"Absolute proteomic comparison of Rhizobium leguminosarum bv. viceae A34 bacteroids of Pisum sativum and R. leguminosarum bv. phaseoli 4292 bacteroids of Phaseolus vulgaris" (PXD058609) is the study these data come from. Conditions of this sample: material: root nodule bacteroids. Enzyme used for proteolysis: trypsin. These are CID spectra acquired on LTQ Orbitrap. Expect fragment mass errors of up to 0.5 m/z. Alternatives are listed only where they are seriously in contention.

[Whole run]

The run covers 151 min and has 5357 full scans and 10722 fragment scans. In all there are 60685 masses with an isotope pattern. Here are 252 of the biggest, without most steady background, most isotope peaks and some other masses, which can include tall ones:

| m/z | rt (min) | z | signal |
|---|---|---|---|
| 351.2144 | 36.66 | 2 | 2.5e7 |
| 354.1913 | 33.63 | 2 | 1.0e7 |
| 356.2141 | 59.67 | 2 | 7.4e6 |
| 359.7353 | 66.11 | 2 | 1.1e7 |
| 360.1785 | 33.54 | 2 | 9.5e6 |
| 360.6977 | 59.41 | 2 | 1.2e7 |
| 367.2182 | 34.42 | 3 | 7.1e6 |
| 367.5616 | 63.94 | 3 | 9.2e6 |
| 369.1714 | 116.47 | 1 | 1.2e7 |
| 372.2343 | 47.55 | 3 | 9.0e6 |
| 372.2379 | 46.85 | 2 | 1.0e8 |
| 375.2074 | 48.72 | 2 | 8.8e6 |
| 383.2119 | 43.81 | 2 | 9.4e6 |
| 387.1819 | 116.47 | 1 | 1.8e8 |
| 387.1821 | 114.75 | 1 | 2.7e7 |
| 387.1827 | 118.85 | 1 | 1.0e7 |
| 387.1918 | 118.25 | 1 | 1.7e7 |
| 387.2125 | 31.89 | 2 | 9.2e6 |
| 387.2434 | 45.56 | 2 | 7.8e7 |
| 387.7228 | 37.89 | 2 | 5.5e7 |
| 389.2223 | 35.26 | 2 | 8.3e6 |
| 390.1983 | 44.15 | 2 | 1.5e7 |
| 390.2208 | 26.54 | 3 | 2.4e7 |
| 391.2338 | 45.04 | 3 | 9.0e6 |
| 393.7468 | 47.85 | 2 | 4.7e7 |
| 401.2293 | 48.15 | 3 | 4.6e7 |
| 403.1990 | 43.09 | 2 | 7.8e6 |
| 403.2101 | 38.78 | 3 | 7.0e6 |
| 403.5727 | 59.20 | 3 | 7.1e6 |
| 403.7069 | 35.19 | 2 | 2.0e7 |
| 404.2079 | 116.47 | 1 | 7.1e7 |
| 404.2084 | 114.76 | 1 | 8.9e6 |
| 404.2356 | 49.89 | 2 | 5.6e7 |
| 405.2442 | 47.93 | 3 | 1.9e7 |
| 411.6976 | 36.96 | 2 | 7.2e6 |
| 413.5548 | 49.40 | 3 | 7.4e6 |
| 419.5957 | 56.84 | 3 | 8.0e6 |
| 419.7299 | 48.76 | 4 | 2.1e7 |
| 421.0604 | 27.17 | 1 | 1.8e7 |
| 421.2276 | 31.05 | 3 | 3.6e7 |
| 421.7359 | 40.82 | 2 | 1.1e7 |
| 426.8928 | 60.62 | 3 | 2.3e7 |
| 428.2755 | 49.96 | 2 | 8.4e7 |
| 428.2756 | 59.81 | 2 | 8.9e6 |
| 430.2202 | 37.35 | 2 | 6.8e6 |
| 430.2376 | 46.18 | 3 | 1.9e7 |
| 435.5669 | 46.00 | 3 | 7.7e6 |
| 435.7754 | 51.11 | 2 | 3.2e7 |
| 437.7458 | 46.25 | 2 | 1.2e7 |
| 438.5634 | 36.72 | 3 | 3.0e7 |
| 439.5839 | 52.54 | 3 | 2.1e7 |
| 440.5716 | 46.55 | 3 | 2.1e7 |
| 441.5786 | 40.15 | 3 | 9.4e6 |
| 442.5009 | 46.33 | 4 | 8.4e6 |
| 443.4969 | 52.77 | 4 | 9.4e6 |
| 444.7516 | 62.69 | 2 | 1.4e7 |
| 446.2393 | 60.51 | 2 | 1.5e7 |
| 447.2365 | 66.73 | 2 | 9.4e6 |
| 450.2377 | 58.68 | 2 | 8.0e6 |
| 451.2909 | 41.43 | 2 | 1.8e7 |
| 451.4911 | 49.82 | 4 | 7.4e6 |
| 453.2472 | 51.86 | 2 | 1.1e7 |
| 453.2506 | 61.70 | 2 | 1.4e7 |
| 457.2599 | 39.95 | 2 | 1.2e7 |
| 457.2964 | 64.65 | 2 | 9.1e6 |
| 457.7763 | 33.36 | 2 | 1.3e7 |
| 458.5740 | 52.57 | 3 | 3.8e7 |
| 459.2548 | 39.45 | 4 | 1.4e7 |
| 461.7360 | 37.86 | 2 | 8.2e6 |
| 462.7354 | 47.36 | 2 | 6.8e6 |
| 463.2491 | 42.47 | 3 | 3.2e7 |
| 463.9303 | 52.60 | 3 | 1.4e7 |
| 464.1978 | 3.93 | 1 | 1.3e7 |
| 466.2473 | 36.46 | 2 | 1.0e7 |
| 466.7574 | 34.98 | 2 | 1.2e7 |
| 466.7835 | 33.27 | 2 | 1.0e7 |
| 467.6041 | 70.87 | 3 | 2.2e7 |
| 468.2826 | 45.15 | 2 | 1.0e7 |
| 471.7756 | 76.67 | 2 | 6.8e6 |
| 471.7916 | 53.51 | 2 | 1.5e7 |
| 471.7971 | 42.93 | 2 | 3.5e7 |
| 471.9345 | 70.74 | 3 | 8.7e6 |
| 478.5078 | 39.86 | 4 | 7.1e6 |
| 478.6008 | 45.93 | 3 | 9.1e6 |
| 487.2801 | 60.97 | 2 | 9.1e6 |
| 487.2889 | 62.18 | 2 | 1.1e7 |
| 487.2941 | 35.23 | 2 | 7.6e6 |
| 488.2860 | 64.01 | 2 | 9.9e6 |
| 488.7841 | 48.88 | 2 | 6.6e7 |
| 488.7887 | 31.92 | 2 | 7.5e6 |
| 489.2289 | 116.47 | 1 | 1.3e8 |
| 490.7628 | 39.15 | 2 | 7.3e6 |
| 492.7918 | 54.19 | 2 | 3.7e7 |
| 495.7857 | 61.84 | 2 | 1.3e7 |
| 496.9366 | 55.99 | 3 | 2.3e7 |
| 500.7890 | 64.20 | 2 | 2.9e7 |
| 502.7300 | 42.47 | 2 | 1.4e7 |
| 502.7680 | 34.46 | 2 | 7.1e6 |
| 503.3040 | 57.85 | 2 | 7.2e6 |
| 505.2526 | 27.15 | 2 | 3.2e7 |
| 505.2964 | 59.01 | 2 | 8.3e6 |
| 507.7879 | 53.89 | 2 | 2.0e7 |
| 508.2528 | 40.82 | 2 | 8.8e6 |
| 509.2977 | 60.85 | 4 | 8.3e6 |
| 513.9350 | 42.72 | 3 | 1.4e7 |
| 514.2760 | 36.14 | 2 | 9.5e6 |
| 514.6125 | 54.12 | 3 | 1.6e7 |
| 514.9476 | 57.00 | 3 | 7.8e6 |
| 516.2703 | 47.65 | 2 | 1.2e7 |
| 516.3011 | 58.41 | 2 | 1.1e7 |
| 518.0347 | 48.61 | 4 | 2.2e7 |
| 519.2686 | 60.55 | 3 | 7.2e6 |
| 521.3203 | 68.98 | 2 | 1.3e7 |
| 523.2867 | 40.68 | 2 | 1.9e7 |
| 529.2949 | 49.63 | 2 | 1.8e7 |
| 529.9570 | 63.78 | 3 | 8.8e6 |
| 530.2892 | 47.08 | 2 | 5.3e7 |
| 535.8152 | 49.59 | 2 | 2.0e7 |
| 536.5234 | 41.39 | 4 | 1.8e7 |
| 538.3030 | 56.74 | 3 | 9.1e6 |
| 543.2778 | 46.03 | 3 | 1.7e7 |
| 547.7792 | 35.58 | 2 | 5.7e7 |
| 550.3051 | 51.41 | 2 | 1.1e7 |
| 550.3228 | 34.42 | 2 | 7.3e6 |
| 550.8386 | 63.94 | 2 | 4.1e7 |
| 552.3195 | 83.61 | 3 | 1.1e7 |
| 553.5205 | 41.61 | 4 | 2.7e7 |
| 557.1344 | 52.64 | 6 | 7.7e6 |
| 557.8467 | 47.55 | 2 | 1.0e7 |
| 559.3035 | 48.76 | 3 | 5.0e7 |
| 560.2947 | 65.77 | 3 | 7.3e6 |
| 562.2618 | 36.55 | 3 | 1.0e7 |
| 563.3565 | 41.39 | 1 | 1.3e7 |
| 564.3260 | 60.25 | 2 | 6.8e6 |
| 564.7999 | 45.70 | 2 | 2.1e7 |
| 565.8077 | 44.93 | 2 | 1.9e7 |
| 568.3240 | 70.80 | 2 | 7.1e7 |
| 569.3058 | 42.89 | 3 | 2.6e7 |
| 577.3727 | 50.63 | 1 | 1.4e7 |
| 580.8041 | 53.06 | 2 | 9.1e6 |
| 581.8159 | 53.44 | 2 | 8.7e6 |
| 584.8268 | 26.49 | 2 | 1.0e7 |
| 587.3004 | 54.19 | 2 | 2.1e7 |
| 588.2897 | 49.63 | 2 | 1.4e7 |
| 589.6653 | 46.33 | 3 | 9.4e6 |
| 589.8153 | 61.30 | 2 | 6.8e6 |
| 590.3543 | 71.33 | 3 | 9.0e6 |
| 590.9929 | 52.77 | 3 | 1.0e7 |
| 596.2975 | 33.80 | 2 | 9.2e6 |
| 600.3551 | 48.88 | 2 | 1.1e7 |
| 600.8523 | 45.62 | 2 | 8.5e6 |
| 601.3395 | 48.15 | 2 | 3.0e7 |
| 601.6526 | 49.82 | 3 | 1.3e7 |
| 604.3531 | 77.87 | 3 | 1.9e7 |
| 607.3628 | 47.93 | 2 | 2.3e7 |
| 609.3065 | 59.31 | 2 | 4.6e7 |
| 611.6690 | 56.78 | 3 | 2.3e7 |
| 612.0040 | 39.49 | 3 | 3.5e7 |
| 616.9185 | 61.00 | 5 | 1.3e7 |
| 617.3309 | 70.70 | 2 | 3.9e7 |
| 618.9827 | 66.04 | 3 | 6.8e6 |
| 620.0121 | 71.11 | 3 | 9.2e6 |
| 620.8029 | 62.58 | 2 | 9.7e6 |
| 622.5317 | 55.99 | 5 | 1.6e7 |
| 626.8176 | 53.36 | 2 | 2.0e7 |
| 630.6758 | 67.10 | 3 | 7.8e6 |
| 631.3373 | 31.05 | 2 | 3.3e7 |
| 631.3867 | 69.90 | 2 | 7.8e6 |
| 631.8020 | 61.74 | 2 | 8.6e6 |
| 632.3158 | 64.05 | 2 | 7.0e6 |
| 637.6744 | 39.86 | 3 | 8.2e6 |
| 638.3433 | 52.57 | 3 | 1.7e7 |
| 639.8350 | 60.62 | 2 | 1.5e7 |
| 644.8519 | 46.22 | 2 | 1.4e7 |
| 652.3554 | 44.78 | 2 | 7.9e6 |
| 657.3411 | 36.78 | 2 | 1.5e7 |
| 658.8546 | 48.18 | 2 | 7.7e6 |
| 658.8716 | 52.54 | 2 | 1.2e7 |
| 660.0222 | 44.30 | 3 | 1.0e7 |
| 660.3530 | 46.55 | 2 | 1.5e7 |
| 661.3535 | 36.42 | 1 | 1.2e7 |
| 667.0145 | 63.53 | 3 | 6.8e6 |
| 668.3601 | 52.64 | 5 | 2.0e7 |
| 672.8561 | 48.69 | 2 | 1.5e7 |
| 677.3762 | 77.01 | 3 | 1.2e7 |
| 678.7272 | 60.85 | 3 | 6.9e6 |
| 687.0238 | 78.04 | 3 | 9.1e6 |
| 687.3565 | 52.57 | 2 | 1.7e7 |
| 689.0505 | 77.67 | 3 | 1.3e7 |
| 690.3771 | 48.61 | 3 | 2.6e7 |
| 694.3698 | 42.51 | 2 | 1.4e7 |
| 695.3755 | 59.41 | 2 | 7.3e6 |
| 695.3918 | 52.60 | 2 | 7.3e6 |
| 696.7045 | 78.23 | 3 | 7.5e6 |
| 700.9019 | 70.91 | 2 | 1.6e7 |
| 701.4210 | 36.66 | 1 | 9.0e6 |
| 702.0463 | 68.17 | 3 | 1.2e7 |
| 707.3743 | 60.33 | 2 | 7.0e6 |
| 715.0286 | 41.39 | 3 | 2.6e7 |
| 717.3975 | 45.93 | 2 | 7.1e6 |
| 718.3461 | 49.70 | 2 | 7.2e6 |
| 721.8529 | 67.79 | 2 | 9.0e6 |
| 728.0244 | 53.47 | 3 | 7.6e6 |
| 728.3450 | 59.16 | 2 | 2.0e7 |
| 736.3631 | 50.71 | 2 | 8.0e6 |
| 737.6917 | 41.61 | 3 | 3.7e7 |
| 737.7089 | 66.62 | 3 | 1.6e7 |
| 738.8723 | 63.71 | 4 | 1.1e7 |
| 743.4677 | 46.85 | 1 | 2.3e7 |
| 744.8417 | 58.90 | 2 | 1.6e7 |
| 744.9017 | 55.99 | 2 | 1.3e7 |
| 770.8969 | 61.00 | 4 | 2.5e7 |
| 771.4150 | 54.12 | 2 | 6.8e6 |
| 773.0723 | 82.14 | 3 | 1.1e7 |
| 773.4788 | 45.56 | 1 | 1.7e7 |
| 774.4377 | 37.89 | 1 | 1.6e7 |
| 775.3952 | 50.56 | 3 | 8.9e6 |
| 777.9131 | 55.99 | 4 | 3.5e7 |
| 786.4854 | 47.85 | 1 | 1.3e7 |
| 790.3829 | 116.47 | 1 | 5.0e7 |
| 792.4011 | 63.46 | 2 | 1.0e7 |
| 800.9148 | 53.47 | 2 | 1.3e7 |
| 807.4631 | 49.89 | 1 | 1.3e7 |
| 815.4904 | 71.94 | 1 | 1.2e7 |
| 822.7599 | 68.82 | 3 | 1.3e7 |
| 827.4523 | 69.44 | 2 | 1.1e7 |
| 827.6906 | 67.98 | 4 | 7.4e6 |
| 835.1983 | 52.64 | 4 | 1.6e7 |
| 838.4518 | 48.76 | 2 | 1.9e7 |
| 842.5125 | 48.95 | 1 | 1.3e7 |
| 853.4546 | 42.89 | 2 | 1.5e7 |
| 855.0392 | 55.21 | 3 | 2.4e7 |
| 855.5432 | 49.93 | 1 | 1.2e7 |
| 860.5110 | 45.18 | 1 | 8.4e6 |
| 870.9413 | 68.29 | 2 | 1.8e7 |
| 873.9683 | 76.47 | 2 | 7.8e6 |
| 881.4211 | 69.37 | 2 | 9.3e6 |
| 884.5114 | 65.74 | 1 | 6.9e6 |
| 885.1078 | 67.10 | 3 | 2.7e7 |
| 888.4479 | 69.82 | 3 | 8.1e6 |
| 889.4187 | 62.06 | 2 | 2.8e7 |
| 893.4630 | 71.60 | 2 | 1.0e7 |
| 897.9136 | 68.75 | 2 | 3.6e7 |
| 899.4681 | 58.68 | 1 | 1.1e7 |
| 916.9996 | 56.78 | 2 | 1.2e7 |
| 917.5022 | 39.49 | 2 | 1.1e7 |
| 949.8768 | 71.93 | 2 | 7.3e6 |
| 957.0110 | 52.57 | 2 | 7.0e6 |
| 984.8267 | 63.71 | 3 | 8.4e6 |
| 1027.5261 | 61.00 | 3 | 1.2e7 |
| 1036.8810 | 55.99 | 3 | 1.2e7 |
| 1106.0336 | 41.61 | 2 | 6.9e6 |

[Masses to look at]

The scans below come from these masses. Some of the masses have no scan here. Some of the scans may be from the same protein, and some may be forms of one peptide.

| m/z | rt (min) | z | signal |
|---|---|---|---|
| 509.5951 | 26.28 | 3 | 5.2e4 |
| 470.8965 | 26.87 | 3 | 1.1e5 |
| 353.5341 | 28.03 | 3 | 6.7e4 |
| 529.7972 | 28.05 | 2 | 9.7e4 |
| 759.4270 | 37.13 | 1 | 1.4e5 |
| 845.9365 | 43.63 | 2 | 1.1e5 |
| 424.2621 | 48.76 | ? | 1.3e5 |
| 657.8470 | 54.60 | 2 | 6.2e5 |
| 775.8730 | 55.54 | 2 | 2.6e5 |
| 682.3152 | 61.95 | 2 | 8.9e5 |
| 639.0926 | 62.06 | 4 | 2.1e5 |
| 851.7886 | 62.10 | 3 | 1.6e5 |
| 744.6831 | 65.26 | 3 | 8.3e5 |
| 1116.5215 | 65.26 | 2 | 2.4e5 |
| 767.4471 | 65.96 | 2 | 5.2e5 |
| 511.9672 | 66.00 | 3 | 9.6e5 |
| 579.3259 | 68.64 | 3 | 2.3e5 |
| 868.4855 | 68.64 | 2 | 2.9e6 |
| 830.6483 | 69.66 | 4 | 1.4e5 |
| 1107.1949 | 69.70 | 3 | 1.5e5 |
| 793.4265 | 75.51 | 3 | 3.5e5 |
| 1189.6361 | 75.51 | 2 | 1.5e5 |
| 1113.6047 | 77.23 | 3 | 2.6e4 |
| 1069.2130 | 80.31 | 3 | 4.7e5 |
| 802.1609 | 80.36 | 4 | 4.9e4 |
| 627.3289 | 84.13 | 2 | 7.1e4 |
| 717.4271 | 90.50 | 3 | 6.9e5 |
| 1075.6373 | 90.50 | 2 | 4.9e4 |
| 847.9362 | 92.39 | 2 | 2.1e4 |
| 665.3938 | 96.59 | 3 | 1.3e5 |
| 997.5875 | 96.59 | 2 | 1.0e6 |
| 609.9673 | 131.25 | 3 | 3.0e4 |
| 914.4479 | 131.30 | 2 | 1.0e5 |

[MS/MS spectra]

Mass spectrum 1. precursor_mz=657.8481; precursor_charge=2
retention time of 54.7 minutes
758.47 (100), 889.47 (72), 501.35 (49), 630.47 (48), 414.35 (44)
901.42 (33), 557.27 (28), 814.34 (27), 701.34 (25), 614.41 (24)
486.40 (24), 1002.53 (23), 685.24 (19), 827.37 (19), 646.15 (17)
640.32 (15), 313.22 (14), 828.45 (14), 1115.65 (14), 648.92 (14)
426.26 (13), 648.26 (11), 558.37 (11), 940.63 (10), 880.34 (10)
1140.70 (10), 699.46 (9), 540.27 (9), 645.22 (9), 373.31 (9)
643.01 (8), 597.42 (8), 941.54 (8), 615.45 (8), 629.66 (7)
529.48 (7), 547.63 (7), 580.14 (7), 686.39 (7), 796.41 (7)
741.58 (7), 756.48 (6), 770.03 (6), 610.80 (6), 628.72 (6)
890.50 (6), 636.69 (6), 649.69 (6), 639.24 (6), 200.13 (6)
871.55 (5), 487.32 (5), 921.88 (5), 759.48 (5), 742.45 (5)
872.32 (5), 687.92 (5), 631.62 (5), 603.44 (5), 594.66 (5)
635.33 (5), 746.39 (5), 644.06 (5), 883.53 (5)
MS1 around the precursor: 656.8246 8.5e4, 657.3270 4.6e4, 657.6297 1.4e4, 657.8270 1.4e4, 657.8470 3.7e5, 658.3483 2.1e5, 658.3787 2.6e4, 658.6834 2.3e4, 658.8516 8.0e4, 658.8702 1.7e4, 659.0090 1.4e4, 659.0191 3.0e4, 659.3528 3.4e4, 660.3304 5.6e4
Peptide matches:
1. AQLLMGAESPAAR (prob. 0.99)
Protein: Peptidase M16 (A4U53_26185, A0A179BLN7)
Ion assignments: b2 200.13, b3 313.22, y4 414.35, b4 426.26, y5 501.35, a5 529.48, b5-NH3 540.27, b5 557.27, b6-NH3 597.42, b6 614.41, b6 isotope 615.45, y6 630.47, y6 isotope 631.62, prec-H2O++ 648.92, y7 701.34, y8 758.47, y8 isotope 759.48, b8-H2O 796.41, b8 814.34, y9-H2O 871.55, b9-H2O 883.53, y9 889.47, y9 isotope 890.50, b9 901.42, y10 1002.53, y11 1115.65, b12 1140.70

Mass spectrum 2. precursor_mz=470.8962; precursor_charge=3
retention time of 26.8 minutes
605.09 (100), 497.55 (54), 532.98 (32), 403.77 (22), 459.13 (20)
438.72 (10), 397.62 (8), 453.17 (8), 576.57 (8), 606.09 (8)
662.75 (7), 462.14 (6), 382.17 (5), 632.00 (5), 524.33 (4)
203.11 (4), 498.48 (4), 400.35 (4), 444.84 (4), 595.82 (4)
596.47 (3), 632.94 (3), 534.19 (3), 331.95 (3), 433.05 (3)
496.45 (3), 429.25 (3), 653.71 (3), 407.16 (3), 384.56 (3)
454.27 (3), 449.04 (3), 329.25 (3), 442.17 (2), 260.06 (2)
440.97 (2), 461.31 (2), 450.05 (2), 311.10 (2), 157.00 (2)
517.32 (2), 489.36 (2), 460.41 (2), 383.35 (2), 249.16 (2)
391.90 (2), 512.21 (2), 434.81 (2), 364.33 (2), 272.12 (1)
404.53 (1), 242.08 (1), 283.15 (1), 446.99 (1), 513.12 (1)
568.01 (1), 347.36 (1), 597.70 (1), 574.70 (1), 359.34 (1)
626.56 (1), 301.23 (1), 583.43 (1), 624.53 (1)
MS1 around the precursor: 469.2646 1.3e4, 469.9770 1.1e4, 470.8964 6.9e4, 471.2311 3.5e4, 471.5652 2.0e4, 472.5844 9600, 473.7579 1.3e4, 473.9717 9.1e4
Peptide matches:
1. SDGSAPERDHLAR (prob. 0.98)
Protein: FAD-dependent oxidoreductase (GUK36_08875, A0A444I9L2)
Ion assignments: b2 203.11, b3 260.06, y11-H2O+++ 397.62, y11+++ 403.77, y4 496.45, y8++ 497.55, y9++ 532.98, y10++ 576.57, y11++ 605.09

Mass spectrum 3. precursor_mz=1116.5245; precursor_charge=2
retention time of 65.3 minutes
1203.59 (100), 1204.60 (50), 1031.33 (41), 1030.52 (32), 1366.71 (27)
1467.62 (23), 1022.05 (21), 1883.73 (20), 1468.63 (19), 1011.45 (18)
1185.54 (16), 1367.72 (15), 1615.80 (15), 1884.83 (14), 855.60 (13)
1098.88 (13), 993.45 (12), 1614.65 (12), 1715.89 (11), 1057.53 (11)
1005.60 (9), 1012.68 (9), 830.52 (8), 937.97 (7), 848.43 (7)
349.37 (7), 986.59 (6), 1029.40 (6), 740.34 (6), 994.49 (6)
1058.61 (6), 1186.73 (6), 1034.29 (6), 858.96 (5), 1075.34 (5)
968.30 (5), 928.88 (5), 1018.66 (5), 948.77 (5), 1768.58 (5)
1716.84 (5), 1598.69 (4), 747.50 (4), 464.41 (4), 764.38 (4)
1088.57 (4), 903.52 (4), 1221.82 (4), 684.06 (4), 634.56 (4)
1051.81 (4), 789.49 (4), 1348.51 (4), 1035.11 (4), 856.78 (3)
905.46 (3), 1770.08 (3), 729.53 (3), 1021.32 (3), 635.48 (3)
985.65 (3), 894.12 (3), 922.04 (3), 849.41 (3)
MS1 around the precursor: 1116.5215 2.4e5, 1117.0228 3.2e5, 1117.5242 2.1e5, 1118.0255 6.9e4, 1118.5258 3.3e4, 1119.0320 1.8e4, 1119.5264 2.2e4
Peptide matches:
1. GDWSATFTYPTGGKEAVDMAK (prob. 0.99)
Protein: Substrate-binding domain-containing protein (GUK36_11760, A0A6P0DAX9)
Ion assignments: y3 349.37, y4 464.41, y13++ 684.06, b8-H2O 848.43, b8-H2O isotope 849.41, y17++ 894.12, y10 1005.60, b9-H2O 1011.45, b9 1029.40, y19++ 1030.52, y11-H2O 1088.57, y12-H2O 1185.54, y12-H2O isotope 1186.73, y12 1203.59, y12 isotope 1204.60, y13-H2O 1348.51, y13 1366.71, y13 isotope 1367.72, y14 1467.62, y14 isotope 1468.63, b15 1598.69, y15 1614.65, y15 isotope 1615.80, y16 1715.89, y16 isotope 1716.84, b18 1883.73, b18 isotope 1884.83

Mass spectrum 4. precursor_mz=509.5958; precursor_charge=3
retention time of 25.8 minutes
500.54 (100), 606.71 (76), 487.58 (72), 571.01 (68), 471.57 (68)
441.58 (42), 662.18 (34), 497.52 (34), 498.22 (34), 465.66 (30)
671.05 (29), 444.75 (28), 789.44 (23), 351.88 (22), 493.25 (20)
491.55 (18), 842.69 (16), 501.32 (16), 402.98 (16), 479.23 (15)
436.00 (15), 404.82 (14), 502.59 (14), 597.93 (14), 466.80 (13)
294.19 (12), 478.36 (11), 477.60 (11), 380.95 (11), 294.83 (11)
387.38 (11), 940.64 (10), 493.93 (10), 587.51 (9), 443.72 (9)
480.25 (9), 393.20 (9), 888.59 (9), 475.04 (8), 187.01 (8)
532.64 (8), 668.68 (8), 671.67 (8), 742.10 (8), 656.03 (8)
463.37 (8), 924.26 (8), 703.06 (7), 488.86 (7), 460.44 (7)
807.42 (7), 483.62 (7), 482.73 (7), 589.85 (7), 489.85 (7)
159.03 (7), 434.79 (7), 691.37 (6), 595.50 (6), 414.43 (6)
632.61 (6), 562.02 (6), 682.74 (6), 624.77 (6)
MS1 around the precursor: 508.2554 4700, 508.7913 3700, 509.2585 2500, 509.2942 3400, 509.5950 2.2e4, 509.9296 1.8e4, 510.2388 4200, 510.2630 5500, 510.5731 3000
Peptide matches: not identified

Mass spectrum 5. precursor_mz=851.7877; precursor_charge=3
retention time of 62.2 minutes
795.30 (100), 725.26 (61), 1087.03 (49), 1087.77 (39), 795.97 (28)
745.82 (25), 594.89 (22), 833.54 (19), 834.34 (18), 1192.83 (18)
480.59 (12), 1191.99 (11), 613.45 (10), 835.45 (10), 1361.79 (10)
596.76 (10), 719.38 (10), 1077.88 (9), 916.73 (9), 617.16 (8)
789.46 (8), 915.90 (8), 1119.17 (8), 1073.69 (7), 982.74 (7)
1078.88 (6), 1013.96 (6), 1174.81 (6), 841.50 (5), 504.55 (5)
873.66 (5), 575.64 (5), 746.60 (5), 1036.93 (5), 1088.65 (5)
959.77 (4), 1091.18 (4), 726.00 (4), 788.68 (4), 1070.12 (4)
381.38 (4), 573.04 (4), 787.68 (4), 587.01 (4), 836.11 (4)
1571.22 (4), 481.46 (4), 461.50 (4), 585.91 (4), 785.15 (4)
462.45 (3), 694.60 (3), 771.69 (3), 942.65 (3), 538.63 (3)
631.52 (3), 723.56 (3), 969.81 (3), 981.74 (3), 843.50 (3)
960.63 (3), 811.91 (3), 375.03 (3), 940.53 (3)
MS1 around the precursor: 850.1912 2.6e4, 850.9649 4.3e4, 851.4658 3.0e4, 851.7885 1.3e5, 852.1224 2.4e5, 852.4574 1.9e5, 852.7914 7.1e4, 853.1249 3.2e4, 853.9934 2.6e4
Peptide matches:
1. GLPIPIDQQRQDGFDKGIAGSNVK (prob. 0.90)
Protein: Substrate-binding domain-containing protein (A4A59_019955, A0ACD5F291)
Ion assignments: b4 381.38, y5 504.55, y12++ 596.76, y20-H2O+++ 719.38, y20+++ 725.26, y8 745.82, y22-H2O+++ 789.46, y22+++ 795.30, y9 873.66, y20++ 1087.03, y22++ 1191.99, y12 1192.83, b12 1361.79

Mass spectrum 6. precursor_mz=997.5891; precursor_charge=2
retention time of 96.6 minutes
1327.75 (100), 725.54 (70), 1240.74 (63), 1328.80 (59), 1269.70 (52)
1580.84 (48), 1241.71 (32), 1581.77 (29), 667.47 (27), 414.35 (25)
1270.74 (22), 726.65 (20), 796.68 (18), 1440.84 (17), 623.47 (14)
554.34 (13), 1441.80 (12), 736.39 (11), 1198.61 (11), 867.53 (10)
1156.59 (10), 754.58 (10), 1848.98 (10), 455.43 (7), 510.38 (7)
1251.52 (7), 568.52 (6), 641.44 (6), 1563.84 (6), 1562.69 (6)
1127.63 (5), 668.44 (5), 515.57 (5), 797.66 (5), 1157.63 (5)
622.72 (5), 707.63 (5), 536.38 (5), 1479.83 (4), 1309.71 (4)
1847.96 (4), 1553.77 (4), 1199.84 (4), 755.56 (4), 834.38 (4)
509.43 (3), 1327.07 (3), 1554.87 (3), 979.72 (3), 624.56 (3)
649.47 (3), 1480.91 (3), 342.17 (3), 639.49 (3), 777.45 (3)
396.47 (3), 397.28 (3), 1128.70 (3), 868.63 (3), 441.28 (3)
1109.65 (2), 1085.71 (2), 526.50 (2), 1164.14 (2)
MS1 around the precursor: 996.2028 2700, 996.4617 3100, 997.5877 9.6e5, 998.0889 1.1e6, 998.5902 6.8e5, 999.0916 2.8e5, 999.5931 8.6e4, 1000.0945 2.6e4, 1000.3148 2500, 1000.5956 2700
Peptide matches:
1. VDLLLISPFEAAPLTPAVK (prob. 0.99)
Protein: Substrate-binding domain-containing protein (GUK36_11760, A0A6P0DAX9)
Ion assignments: y4 414.35, b4 441.28, a5 526.50, b5-H2O 536.38, b5 554.34, a6 639.49, b6-H2O 649.47, b6 667.47, b6 isotope 668.44, y7 725.54, y7 isotope 726.65, b7-H2O 736.39, b7 754.58, b7 isotope 755.56, y15++ 777.45, y8 796.68, y8 isotope 797.66, y9 867.53, y9 isotope 868.63, b10-H2O 1109.65, b10 1127.63, b10 isotope 1128.70, b11 1198.61, y12 1240.74, y12 isotope 1241.71, b12 1269.70, b12 isotope 1270.74, y13-H2O 1309.71, y13 1327.75, y13 isotope 1328.80, y14 1440.84, y14 isotope 1441.80, b14 1479.83, b14 isotope 1480.91, b15 1580.84, b15 isotope 1581.77, b18 1847.96

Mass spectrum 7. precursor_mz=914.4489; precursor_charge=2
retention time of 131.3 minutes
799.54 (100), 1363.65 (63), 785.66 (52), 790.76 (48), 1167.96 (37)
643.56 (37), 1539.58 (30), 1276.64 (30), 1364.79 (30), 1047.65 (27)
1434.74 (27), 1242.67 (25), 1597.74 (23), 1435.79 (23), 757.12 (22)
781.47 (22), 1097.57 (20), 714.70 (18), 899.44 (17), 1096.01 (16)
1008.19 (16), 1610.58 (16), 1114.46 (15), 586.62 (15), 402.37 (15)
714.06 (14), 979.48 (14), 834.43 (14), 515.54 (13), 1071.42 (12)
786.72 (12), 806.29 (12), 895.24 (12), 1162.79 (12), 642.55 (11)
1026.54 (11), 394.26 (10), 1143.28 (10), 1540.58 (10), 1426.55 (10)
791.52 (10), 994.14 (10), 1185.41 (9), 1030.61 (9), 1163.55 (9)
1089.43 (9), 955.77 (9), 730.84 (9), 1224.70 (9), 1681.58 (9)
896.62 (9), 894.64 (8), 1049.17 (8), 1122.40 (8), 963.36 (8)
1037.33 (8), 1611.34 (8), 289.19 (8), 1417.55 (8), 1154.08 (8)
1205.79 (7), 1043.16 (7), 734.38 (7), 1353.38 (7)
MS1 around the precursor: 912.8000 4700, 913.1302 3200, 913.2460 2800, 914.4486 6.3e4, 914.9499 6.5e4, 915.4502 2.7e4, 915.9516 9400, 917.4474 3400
Peptide matches:
1. MVYASNDMMAAGALLAAK (prob. 0.99)
Protein: Substrate-binding domain-containing protein (GUK36_11760, A0A6P0DAX9)
Ion assignments: y3 289.19, b3 394.26, y4 402.37, y5 515.54, y6 586.62, y7 643.56, y8 714.70, b7 781.47, y9 785.66, y9 isotope 786.72, y16-H2O++ 790.76, y16++ 799.54, b8-NH3 895.24, b9-NH3 1026.54, y11-NH3 1030.61, y11 1047.65, b10-NH3 1097.57, b10 1114.46, y12 1162.79, b11 1185.41, b12-H2O 1224.70, b12 1242.67, y13 1276.64, y14 1363.65, y14 isotope 1364.79, y15-NH3 1417.55, b14 1426.55, y15 1434.74, y15 isotope 1435.79, b15 1539.58, b15 isotope 1540.58, y16 1597.74

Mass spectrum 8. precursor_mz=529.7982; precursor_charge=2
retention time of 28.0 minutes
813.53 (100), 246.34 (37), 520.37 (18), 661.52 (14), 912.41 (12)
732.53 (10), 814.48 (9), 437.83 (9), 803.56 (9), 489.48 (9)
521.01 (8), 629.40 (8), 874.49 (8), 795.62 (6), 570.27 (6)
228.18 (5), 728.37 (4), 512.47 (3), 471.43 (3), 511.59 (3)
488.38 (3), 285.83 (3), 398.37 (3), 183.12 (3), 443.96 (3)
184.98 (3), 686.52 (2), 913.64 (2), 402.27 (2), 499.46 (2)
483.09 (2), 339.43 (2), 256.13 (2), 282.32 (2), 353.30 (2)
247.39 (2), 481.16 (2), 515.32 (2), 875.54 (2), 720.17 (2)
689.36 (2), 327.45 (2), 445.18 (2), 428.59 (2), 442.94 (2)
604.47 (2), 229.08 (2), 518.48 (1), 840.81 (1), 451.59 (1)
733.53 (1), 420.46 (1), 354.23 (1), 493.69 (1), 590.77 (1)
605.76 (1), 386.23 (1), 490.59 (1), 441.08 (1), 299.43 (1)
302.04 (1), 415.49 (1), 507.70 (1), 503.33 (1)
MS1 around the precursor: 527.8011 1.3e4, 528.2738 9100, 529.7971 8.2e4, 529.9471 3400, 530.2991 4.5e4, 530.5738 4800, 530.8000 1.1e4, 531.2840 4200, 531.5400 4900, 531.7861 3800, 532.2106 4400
Peptide matches:
1. ALAAAGDKDVK (prob. 0.99)
Protein: Dihydrofolate reductase (ELH90_16605, A0A6P0D8Q7)
Ion assignments: y2 246.34, b5 398.37, y8++ 402.27, y9++ 437.83, y4-H2O 471.43, y4 489.48, y4 isotope 490.59, prec-H2O++ 520.37, b7 570.27, y6 661.52, y7 732.53, y7 isotope 733.53, b9-H2O 795.62, y8 803.56, b9 813.53, b9 isotope 814.48, y9 874.49, y9 isotope 875.54, b10 912.41

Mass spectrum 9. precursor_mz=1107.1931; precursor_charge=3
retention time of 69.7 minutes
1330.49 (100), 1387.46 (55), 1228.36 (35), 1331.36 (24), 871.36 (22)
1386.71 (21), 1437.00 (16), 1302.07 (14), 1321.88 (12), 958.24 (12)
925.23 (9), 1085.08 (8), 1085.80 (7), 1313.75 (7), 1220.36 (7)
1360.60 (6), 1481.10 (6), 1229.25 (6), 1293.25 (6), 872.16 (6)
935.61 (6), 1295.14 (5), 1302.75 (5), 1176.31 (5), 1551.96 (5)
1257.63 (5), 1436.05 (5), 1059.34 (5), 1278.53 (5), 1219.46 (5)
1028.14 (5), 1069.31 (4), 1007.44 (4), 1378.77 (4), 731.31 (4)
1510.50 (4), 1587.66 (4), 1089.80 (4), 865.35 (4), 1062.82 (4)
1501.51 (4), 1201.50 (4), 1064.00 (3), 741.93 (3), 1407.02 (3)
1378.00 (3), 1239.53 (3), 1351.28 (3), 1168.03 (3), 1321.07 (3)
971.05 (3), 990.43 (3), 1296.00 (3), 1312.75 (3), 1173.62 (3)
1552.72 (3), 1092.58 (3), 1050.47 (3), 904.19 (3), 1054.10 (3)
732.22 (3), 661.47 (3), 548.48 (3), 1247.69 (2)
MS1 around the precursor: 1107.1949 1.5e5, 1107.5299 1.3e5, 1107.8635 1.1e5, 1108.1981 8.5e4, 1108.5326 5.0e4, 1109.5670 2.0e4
Peptide matches:
1. DGEFVIGFSQANNAEPYRQHVNDELEAAAK (prob. 0.99)
Protein: Substrate-binding domain-containing protein (GUK36_11760, A0A6P0DAX9)
Ion assignments: b6 661.47, y7 731.31, b8 865.35, y15++ 871.36, y25+++ 925.23, y16++ 935.61, y26+++ 958.24, y17++ 971.05, y18++ 1028.14, y19++ 1085.08, y22++ 1228.36, b23++ 1295.14, y23++ 1302.07, y24++ 1330.49, y25++ 1386.71, b28++ 1551.96

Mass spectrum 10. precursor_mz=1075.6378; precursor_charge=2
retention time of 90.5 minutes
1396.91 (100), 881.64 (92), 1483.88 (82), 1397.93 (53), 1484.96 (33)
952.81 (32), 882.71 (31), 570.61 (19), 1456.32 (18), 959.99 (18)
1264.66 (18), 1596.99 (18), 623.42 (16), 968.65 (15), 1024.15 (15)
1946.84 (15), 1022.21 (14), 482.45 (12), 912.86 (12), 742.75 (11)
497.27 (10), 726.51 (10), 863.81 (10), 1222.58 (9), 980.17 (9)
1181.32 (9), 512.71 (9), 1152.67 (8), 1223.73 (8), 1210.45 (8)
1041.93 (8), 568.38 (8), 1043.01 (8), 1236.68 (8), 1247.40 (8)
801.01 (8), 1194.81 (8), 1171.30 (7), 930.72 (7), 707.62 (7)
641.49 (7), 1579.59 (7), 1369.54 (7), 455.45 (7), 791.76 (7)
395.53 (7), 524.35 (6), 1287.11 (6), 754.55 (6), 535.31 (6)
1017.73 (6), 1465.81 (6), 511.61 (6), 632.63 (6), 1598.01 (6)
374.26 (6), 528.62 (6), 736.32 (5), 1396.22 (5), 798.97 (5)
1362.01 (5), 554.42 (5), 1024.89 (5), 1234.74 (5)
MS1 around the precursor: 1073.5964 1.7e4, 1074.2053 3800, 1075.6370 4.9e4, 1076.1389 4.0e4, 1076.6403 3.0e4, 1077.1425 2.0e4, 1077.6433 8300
Relative to scan 6, the neutral mass is about 156.10 Da heavier. The peaks in common include scan 6's b5 and b7. Shifted by that mass: scan 6's y4 to 570.61 (y5 here), y7 to 881.64 (y8 here), y8 to 952.81 (y9 here), y12 to 1396.91 (y13 here), y13 to 1483.88 (y14 here).
Peptide matches:
1. VDLLLISPFEAAPLTPAVKR (prob. 0.90)
Protein: Substrate-binding domain-containing protein (GUK36_11760, A0A6P0DAX9)
Ion assignments: y4-H2O 455.45, y10++ 512.71, b5 554.42, y5 570.61, y12-H2O++ 641.49, a7 726.51, y14++ 742.75, b7 754.55, y15++ 798.97, y8 881.64, y8 isotope 882.71, y9 952.81, y18++ 968.65, y11 1152.67, y13 1396.91, y13 isotope 1397.93, y14-H2O 1465.81, y14 1483.88, y14 isotope 1484.96, y15 1596.99, y15 isotope 1598.01

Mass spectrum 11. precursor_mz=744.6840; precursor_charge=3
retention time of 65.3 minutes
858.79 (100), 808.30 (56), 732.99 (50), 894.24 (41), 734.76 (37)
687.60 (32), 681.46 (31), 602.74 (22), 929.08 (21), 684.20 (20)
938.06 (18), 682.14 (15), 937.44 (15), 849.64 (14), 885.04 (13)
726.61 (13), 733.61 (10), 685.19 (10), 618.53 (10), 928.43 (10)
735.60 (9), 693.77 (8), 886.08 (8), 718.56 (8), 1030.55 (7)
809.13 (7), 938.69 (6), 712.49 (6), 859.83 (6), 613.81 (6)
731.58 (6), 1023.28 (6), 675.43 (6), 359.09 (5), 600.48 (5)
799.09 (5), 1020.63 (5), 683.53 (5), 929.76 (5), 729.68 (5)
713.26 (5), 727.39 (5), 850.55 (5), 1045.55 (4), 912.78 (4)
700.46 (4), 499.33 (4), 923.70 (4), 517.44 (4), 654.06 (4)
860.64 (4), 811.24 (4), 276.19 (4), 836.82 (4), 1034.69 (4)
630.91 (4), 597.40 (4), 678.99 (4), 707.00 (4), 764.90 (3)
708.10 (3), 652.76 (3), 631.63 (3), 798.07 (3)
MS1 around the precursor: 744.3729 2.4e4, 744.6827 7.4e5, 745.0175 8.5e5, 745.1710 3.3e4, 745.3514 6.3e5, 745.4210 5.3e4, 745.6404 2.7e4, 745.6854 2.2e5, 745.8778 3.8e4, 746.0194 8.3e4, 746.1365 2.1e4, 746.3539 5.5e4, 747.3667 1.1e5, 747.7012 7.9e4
The same neutral mass as scan 3, in a different charge state and at about the same time. Recurring here: scan 3's y13++, y17++ and y19++.
Peptide matches:
1. GDWSATFTYPTGGKEAVDMAK (prob. 0.99)
Protein: Substrate-binding domain-containing protein (GUK36_11760, A0A6P0DAX9)
Ion assignments: b3 359.09, y12++ 602.74, y13++ 684.20, y19+++ 687.60, b14-H2O++ 726.61, y14++ 734.76, y15++ 808.30, y16-H2O++ 849.64, y16++ 858.79, b17++ or y17-H2O++ 885.04, y17++ 894.24, y18-H2O++ 928.43, y18++ 937.44, y19++ 1030.55

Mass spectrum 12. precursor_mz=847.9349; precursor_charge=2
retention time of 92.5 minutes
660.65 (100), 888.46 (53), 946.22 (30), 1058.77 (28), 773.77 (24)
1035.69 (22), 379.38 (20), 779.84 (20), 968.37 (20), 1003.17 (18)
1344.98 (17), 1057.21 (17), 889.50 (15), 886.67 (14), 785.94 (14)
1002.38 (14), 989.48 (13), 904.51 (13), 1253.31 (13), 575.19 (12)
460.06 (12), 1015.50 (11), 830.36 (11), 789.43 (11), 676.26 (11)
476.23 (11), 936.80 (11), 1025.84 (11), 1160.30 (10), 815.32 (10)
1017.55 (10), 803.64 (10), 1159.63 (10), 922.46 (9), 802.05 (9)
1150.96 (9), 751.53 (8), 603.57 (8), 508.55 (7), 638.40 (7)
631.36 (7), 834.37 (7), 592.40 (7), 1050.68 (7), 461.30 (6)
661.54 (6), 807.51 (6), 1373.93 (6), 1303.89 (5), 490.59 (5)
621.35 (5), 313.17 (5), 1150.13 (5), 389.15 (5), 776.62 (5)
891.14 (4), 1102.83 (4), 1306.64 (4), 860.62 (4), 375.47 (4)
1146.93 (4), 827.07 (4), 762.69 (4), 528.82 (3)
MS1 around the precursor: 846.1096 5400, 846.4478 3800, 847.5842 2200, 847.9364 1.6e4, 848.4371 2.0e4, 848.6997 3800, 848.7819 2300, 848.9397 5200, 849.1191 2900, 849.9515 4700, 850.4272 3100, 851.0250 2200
Peptide matches:
1. GEAMFTGIDLPALGFR (prob. 0.99)
Protein: Dihydrofolate reductase (ELH90_16605, A0A6P0D8Q7)
Ion assignments: y3 379.38, b4 389.15, a5 508.55, y6 660.65, y6 isotope 661.54, b7-H2O 676.26, y7 773.77, b8-H2O 789.43, b8 807.51, y8 888.46, y8 isotope 889.50, b9-H2O 904.51, b9 922.46, b10-H2O 1017.55, b10 1035.69, y10 1058.77, y11 1159.63, b14 1373.93

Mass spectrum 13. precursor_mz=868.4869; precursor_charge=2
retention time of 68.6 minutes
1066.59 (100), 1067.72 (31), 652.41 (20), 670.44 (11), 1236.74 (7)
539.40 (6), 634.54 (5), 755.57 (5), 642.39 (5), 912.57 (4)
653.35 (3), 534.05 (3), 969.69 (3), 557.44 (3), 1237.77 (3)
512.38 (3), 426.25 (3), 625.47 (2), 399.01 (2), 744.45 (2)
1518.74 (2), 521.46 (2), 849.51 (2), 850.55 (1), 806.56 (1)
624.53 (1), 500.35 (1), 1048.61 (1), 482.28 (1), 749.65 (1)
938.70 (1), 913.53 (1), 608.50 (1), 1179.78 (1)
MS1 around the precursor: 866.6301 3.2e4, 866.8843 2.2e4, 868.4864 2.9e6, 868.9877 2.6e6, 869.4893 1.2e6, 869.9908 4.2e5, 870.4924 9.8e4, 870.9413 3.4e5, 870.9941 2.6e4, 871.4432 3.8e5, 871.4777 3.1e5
Peptide matches:
1. IIGTDGLPGPAGGIEAVAK (prob. 0.90)
Protein: Substrate-binding domain-containing protein (GUK36_11760, A0A6P0DAX9)
Ion assignments: b5-H2O 482.28, y12++ 534.05, b6-H2O 539.40, b6 557.44, a7 642.39, b7-H2O 652.41, b7 670.44, y8 744.45, y17++ 755.57, y10 912.57, y10 isotope 913.53, y11 969.69, y12-H2O 1048.61, y12 1066.59, y12 isotope 1067.72, y14 1236.74, y14 isotope 1237.77

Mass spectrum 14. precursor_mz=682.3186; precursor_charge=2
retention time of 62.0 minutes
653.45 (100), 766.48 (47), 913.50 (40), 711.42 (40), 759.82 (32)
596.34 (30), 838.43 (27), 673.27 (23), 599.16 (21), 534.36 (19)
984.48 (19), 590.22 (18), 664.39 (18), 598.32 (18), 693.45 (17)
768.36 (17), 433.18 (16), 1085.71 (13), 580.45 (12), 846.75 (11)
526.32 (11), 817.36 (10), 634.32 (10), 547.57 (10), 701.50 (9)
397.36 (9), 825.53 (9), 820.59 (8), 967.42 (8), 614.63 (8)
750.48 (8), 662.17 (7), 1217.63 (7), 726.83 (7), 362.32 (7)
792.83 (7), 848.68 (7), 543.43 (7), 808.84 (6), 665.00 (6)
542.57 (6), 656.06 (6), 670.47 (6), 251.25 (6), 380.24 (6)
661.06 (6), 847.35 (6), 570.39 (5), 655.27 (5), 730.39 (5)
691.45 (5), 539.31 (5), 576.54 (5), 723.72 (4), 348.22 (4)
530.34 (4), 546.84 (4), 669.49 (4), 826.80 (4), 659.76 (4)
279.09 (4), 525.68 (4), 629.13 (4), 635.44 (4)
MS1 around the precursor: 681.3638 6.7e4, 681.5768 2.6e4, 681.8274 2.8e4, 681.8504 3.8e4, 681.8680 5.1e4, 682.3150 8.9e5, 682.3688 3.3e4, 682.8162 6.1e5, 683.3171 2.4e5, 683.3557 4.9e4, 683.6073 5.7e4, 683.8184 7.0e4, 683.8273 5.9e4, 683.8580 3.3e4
Peptide matches:
1. DYTAFIGGDNYK (prob. 0.90)
Protein: Substrate-binding domain-containing protein (GUK36_11760, A0A6P0DAX9)
Ion assignments: a2 251.25, b2 279.09, b3-H2O 362.32, b3 380.24, b4-H2O 433.18, y10-H2O++ 534.36, y4 539.31, y10++ 543.43, a5 570.39, b5-H2O 580.45, y5 596.34, b5 598.32, y6 653.45, prec-H2O++ 673.27, b6-H2O 693.45, b6 711.42, b7-H2O 750.48, y7 766.48, b7 768.36, b8 825.53, y8 913.50, y9 984.48, y10 1085.71, b11 1217.63

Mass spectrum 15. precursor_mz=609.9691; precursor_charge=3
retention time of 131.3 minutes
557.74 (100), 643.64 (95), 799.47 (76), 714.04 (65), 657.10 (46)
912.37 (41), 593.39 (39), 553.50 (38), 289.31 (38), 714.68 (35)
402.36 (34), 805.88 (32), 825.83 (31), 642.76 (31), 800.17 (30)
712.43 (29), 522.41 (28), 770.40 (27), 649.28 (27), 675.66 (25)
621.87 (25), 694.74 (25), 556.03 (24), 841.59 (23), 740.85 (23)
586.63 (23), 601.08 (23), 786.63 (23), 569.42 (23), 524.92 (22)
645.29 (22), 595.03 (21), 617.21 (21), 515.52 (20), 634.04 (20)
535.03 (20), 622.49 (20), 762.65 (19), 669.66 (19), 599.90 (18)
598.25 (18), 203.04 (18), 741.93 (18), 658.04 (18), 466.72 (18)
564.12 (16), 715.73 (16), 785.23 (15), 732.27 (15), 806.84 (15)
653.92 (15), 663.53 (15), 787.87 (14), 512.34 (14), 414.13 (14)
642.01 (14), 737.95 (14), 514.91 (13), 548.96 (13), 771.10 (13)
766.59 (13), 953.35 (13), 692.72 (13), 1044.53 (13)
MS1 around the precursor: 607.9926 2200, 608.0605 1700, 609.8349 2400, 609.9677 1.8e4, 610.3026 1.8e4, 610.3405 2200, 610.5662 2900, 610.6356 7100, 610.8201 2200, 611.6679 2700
The same neutral mass as scan 7, in a different charge state and at about the same time. Recurring here: that scan's y3, y4, y5, y6, y7, y8 and y16++.
Peptide matches:
1. MVYASNDMMAAGALLAAK (prob. 0.99)
Protein: Substrate-binding domain-containing protein (GUK36_11760, A0A6P0DAX9)
Ion assignments: y3 289.31, y4 402.36, y5 515.52, b9++ 522.41, b10-H2O++ 548.96, b10++ 557.74, y6-NH3 569.42, y6 586.63, b11++ 593.39, b12++ 621.87, y7 643.64, b13++ 657.10, b14++ 714.04, y8 714.68, y8 isotope 715.73, b15++ 770.40, y16++ 799.47, b16++ 805.88, b17++ 841.59, b8 912.37

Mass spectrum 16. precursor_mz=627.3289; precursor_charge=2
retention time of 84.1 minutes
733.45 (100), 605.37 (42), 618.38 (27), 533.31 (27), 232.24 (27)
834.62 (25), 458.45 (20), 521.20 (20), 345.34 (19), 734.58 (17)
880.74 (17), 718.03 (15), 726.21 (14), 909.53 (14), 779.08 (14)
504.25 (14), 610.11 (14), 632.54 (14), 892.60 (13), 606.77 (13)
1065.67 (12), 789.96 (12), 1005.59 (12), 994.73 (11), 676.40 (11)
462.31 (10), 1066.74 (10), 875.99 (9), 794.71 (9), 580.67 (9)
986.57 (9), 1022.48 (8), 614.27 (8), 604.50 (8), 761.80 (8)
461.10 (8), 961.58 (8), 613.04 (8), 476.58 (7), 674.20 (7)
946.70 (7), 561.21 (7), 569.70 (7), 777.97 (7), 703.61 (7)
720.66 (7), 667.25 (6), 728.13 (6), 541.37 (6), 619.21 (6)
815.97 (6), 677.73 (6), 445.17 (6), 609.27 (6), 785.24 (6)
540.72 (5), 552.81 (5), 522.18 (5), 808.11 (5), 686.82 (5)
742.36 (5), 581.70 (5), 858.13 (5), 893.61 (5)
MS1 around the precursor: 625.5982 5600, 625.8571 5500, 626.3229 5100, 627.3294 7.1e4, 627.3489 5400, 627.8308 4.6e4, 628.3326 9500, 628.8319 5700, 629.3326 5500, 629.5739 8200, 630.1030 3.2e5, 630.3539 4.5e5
Peptide matches:
1. GMANFGAFILGR (prob. 0.99)
Protein: Dihydrofolate reductase (ELH90_16605, A0A6P0D8Q7)
Ion assignments: y2 or a3 232.24, y3 345.34, y4 458.45, b5-NH3 504.25, b5 521.20, b5 isotope 522.18, y10++ 533.31, b6-NH3 561.21, y5 605.37, prec-H2O++ 618.38, y6 676.40, y7 733.45, y7 isotope 734.58, y8 880.74, b9-NH3 892.60, b9-NH3 isotope 893.61, b9 909.53, y9 994.73, b10-NH3 1005.59, b10 1022.48, y10 1065.67, y10 isotope 1066.74

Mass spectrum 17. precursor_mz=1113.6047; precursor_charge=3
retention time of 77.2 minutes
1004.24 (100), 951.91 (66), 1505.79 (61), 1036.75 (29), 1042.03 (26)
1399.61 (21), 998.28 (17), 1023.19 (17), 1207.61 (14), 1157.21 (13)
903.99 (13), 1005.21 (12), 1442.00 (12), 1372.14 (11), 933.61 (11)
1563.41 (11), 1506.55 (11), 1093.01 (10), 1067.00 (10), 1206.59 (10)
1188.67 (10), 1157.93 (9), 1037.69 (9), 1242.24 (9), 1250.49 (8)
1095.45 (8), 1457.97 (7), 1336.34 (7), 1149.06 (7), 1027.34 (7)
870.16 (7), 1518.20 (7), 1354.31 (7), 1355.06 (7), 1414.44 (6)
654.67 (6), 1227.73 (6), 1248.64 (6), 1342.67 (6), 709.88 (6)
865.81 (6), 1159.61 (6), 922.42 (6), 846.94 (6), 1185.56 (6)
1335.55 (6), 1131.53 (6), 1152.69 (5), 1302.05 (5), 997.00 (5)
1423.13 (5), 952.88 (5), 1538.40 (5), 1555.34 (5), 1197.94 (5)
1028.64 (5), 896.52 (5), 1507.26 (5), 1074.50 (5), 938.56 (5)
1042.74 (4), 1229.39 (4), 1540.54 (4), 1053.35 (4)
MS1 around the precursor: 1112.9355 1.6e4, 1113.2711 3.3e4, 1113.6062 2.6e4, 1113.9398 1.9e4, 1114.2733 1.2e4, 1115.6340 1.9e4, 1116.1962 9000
Peptide matches:
1. TLLPDGGEAAVLQGLPSSTPAVERLN(+0.98)GFKDGVK at M+1 (prob. 0.75)
2. TLLPDGGEAAVLQGLPSSTPAVERLNGFKDGVK at M+2 (prob. 0.15)
Protein: Substrate-binding domain-containing protein (GUK36_11760, A0A6P0DAX9)
Ion assignments, taking the likeliest candidate: y28+++ 933.61, y18++ 951.91, y30+++ 1004.24, y31+++ 1042.03, y22++ 1157.93, y23++ 1207.61, b13-NH3 1248.64, y26++ 1342.67, y28++ 1399.61, y30++ 1505.79, b30++ 1518.20

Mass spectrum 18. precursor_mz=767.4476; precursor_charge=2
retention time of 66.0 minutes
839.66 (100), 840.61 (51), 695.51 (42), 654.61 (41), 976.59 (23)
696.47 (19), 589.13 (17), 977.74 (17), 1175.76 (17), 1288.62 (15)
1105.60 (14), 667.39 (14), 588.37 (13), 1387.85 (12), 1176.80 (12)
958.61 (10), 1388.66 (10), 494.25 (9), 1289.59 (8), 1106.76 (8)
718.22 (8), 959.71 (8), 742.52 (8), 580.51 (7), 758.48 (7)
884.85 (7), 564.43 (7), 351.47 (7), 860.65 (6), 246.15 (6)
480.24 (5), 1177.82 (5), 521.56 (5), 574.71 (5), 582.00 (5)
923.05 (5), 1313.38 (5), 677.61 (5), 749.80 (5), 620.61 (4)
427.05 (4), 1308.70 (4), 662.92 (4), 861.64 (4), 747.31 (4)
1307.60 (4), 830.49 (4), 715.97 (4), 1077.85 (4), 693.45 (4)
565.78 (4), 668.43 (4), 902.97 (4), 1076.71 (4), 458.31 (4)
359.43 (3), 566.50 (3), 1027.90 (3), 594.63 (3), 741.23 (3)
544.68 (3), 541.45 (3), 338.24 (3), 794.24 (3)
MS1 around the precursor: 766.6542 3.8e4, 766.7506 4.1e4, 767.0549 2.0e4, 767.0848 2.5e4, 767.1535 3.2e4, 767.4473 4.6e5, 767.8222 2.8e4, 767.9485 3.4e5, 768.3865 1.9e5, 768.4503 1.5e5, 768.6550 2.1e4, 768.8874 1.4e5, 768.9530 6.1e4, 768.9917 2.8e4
Peptide matches:
1. LLMAEHPGLNVIVK (prob. 0.99)
Protein: Substrate-binding domain-containing protein (A4A59_019955, A0ACD5F291)
Ion assignments: y2 246.15, y3 359.43, y4 458.31, b11++ 588.37, y11++ 589.13, y12++ 654.61, a6 or y6-H2O 667.39, b6-H2O 677.61, b6 695.51, b6 isotope 696.47, y7 742.52, prec-H2O++ 758.48, y8 839.66, y8 isotope 840.61, y9-H2O 958.61, y9 976.59, y9 isotope 977.74, b10 1076.71, y10 1105.60, y10 isotope 1106.76, b11 1175.76, b12 1288.62, b12 isotope 1289.59, b13 1387.85, b13 isotope 1388.66

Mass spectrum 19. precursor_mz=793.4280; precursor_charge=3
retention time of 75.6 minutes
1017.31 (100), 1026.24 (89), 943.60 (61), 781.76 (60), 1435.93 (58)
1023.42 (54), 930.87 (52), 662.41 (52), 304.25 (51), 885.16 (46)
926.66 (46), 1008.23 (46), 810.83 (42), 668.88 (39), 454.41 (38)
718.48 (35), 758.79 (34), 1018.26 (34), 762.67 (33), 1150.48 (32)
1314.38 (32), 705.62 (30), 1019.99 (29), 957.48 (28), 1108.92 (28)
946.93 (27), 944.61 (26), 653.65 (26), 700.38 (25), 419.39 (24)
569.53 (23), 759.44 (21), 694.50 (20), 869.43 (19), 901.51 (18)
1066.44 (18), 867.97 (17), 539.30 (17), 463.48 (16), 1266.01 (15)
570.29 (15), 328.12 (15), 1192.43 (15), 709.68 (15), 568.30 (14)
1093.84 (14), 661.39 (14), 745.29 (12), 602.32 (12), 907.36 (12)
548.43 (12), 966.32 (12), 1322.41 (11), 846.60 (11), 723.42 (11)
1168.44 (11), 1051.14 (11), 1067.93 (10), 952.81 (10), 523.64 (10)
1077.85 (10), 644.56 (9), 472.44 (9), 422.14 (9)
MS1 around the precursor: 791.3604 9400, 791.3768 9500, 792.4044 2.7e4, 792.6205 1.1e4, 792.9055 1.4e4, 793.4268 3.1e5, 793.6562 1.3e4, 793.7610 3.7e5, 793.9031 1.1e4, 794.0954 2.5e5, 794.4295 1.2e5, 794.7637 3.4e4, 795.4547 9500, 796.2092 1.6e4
Peptide matches:
1. TLLPDGGEAAVLQGLPSSTPAVER (prob. 0.90)
Protein: Substrate-binding domain-containing protein (GUK36_11760, A0A6P0DAX9)
Ion assignments: y2 304.25, y9++ 472.44, b12++ 569.53, b15-H2O++ 709.68, b15++ 718.48, y7 759.44, b17++ 810.83, y8 846.60, y9 943.60, y9 isotope 944.61, y21++ 1026.24, b23-H2O++ 1093.84, b15 1435.93

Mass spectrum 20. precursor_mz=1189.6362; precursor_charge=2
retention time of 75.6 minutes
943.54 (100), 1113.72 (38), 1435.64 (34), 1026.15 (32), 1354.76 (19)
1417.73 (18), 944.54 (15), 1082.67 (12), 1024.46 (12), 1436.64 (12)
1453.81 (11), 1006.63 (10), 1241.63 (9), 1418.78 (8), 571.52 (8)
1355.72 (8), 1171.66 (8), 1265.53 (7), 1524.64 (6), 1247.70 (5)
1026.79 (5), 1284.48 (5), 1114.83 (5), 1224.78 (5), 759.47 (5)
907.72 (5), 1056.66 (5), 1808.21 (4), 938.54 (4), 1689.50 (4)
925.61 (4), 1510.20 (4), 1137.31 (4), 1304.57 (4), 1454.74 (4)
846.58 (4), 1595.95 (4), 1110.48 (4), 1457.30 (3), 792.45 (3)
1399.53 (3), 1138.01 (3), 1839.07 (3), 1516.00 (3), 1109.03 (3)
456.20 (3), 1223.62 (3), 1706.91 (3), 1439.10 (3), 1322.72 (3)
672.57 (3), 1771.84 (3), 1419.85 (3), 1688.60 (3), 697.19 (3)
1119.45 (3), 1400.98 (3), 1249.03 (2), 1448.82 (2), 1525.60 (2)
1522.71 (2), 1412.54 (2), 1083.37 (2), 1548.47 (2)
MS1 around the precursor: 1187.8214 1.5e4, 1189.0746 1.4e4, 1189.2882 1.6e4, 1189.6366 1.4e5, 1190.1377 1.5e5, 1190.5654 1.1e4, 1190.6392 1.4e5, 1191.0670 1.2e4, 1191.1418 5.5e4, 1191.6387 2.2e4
The same neutral mass as scan 19, at another charge and at about the same time. The peaks in common include scan 19's b15, y7, y8, y9 and y21++.
Peptide matches:
1. TLLPDGGEAAVLQGLPSSTPAVER (prob. 0.99)
Protein: Substrate-binding domain-containing protein (GUK36_11760, A0A6P0DAX9)
Ion assignments: y4-H2O 456.20, y5 571.52, y6 672.57, y7 759.47, y8 846.58, y9 943.54, y9 isotope 944.54, b11-H2O 1006.63, b11 1024.46, y21++ 1026.15, y10 1056.66, y22++ 1082.67, y11 1113.72, y11 isotope 1114.83, y12-H2O 1223.62, y12 1241.63, b13-H2O 1247.70, b13 1265.53, b14-H2O 1304.57, b14 1322.72, y13 1354.76, y13 isotope 1355.72, b15-H2O 1417.73, b15 1435.64, b15 isotope 1436.64, y14 1453.81, y14 isotope 1454.74, y16 1595.95, y19 1839.07

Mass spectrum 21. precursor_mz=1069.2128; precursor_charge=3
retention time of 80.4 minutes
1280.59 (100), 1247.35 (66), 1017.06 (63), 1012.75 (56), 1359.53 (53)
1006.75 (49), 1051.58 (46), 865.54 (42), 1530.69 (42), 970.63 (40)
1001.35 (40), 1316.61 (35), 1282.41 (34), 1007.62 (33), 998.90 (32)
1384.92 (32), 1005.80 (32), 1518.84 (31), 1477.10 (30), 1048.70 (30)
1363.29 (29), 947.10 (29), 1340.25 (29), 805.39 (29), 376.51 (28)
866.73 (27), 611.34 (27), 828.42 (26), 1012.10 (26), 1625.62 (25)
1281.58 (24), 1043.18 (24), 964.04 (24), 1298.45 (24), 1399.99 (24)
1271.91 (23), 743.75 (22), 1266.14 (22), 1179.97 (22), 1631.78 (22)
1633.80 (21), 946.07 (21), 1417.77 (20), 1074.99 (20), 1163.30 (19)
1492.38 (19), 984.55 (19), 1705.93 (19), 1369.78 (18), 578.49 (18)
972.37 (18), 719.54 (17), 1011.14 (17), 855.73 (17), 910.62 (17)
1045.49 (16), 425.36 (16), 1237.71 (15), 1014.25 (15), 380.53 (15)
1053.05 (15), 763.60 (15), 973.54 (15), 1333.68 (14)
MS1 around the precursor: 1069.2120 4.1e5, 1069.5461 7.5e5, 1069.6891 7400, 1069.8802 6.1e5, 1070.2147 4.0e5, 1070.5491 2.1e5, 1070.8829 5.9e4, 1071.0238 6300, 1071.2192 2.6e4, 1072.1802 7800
Peptide matches:
1. AVPQFTLQIADGAGNVNTQTSQVDNFITQK (prob. 0.90)
Protein: Substrate-binding domain-containing protein (GUK36_11760, A0A6P0DAX9)
Ion assignments: y3 376.51, y7 865.54, y7 isotope 866.73, b9 998.90, b20++ 1014.25, b21-H2O++ 1048.70, y10 1179.97, y11 1280.59, y11 isotope 1281.58, b26++ 1359.53, b14 1369.78, b29++ 1530.69

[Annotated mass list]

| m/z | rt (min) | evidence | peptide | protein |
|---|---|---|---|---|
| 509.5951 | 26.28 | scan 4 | no label | - |
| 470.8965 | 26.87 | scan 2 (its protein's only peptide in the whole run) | SDGSAPERDHLAR | FAD-dependent oxidoreductase (A0A444I9L2) (rests on one peptide) |
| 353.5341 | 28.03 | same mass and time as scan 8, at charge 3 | ALAAAGDKDVK | Dihydrofolate reductase (A0A6P0D8Q7) |
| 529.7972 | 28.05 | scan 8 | ALAAAGDKDVK | Dihydrofolate reductase (A0A6P0D8Q7) |
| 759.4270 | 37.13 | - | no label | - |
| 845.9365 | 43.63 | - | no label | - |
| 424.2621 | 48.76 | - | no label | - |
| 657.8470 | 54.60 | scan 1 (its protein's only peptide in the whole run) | AQLLMGAESPAAR | Peptidase M16 (A0A179BLN7) (rests on one peptide) |
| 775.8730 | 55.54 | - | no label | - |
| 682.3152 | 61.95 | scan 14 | DYTAFIGGDNYK | Substrate-binding domain-containing protein (A0A6P0DAX9) |
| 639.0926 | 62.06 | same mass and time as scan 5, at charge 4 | GLPIPIDQQRQDGFDKGIAGSNVK | Substrate-binding domain-containing protein (A0ACD5F291) |
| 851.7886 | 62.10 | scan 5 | GLPIPIDQQRQDGFDKGIAGSNVK | Substrate-binding domain-containing protein (A0ACD5F291) |
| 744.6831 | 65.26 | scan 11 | GDWSATFTYPTGGKEAVDMAK | Substrate-binding domain-containing protein (A0A6P0DAX9) |
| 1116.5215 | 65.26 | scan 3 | GDWSATFTYPTGGKEAVDMAK | Substrate-binding domain-containing protein (A0A6P0DAX9) |
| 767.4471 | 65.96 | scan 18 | LLMAEHPGLNVIVK | Substrate-binding domain-containing protein (A0ACD5F291) |
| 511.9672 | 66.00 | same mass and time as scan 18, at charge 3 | LLMAEHPGLNVIVK | Substrate-binding domain-containing protein (A0ACD5F291) |
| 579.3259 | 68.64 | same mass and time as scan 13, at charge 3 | IIGTDGLPGPAGGIEAVAK | Substrate-binding domain-containing protein (A0A6P0DAX9) |
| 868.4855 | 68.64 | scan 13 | IIGTDGLPGPAGGIEAVAK | Substrate-binding domain-containing protein (A0A6P0DAX9) |
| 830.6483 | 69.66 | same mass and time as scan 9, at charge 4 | DGEFVIGFSQANNAEPYRQHVNDELEAAAK | Substrate-binding domain-containing protein (A0A6P0DAX9) |
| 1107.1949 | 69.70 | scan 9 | DGEFVIGFSQANNAEPYRQHVNDELEAAAK | Substrate-binding domain-containing protein (A0A6P0DAX9) |
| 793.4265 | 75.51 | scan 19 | TLLPDGGEAAVLQGLPSSTPAVER | Substrate-binding domain-containing protein (A0A6P0DAX9) |
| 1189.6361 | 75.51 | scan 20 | TLLPDGGEAAVLQGLPSSTPAVER | Substrate-binding domain-containing protein (A0A6P0DAX9) |
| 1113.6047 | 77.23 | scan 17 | TLLPDGGEAAVLQGLPSSTPAVERLN(+0.98)GFKDGVK at M+1 (uncertain) | Substrate-binding domain-containing protein (A0A6P0DAX9) |
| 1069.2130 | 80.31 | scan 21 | AVPQFTLQIADGAGNVNTQTSQVDNFITQK | Substrate-binding domain-containing protein (A0A6P0DAX9) |
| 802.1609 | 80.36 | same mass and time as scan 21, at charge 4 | AVPQFTLQIADGAGNVNTQTSQVDNFITQK | Substrate-binding domain-containing protein (A0A6P0DAX9) |
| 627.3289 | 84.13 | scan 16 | GMANFGAFILGR | Dihydrofolate reductase (A0A6P0D8Q7) |
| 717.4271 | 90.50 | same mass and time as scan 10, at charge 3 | VDLLLISPFEAAPLTPAVKR | Substrate-binding domain-containing protein (A0A6P0DAX9) |
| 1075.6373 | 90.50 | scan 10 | VDLLLISPFEAAPLTPAVKR | Substrate-binding domain-containing protein (A0A6P0DAX9) |
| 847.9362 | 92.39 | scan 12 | GEAMFTGIDLPALGFR | Dihydrofolate reductase (A0A6P0D8Q7) |
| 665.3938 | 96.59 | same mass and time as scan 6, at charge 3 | VDLLLISPFEAAPLTPAVK | Substrate-binding domain-containing protein (A0A6P0DAX9) |
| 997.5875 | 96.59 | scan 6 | VDLLLISPFEAAPLTPAVK | Substrate-binding domain-containing protein (A0A6P0DAX9) |
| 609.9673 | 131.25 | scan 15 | MVYASNDMMAAGALLAAK | Substrate-binding domain-containing protein (A0A6P0DAX9) |
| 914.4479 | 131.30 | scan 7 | MVYASNDMMAAGALLAAK | Substrate-binding domain-containing protein (A0A6P0DAX9) |

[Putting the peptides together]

- Scans 3, 6, 7, 9, 10, 11, 13, 14, 15, 17, 19, 20 and 21: 10 peptides of Substrate-binding domain-containing protein (GUK36_11760, A0A6P0DAX9). These scans cover residues 41-120, 142-153, 165-197, 233-250 and 258-297 of its 329 residues.
- Scans 5 and 18: 2 peptides of Substrate-binding domain-containing protein (A4A59_019955, A0ACD5F291). These scans cover residues 53-66 and 161-184 of its 315 residues.
- Scans 8, 12 and 16: 3 peptides of Dihydrofolate reductase (ELH90_16605, A0A6P0D8Q7). These scans cover residues 66-77, 139-149 and 181-196 of its 213 residues.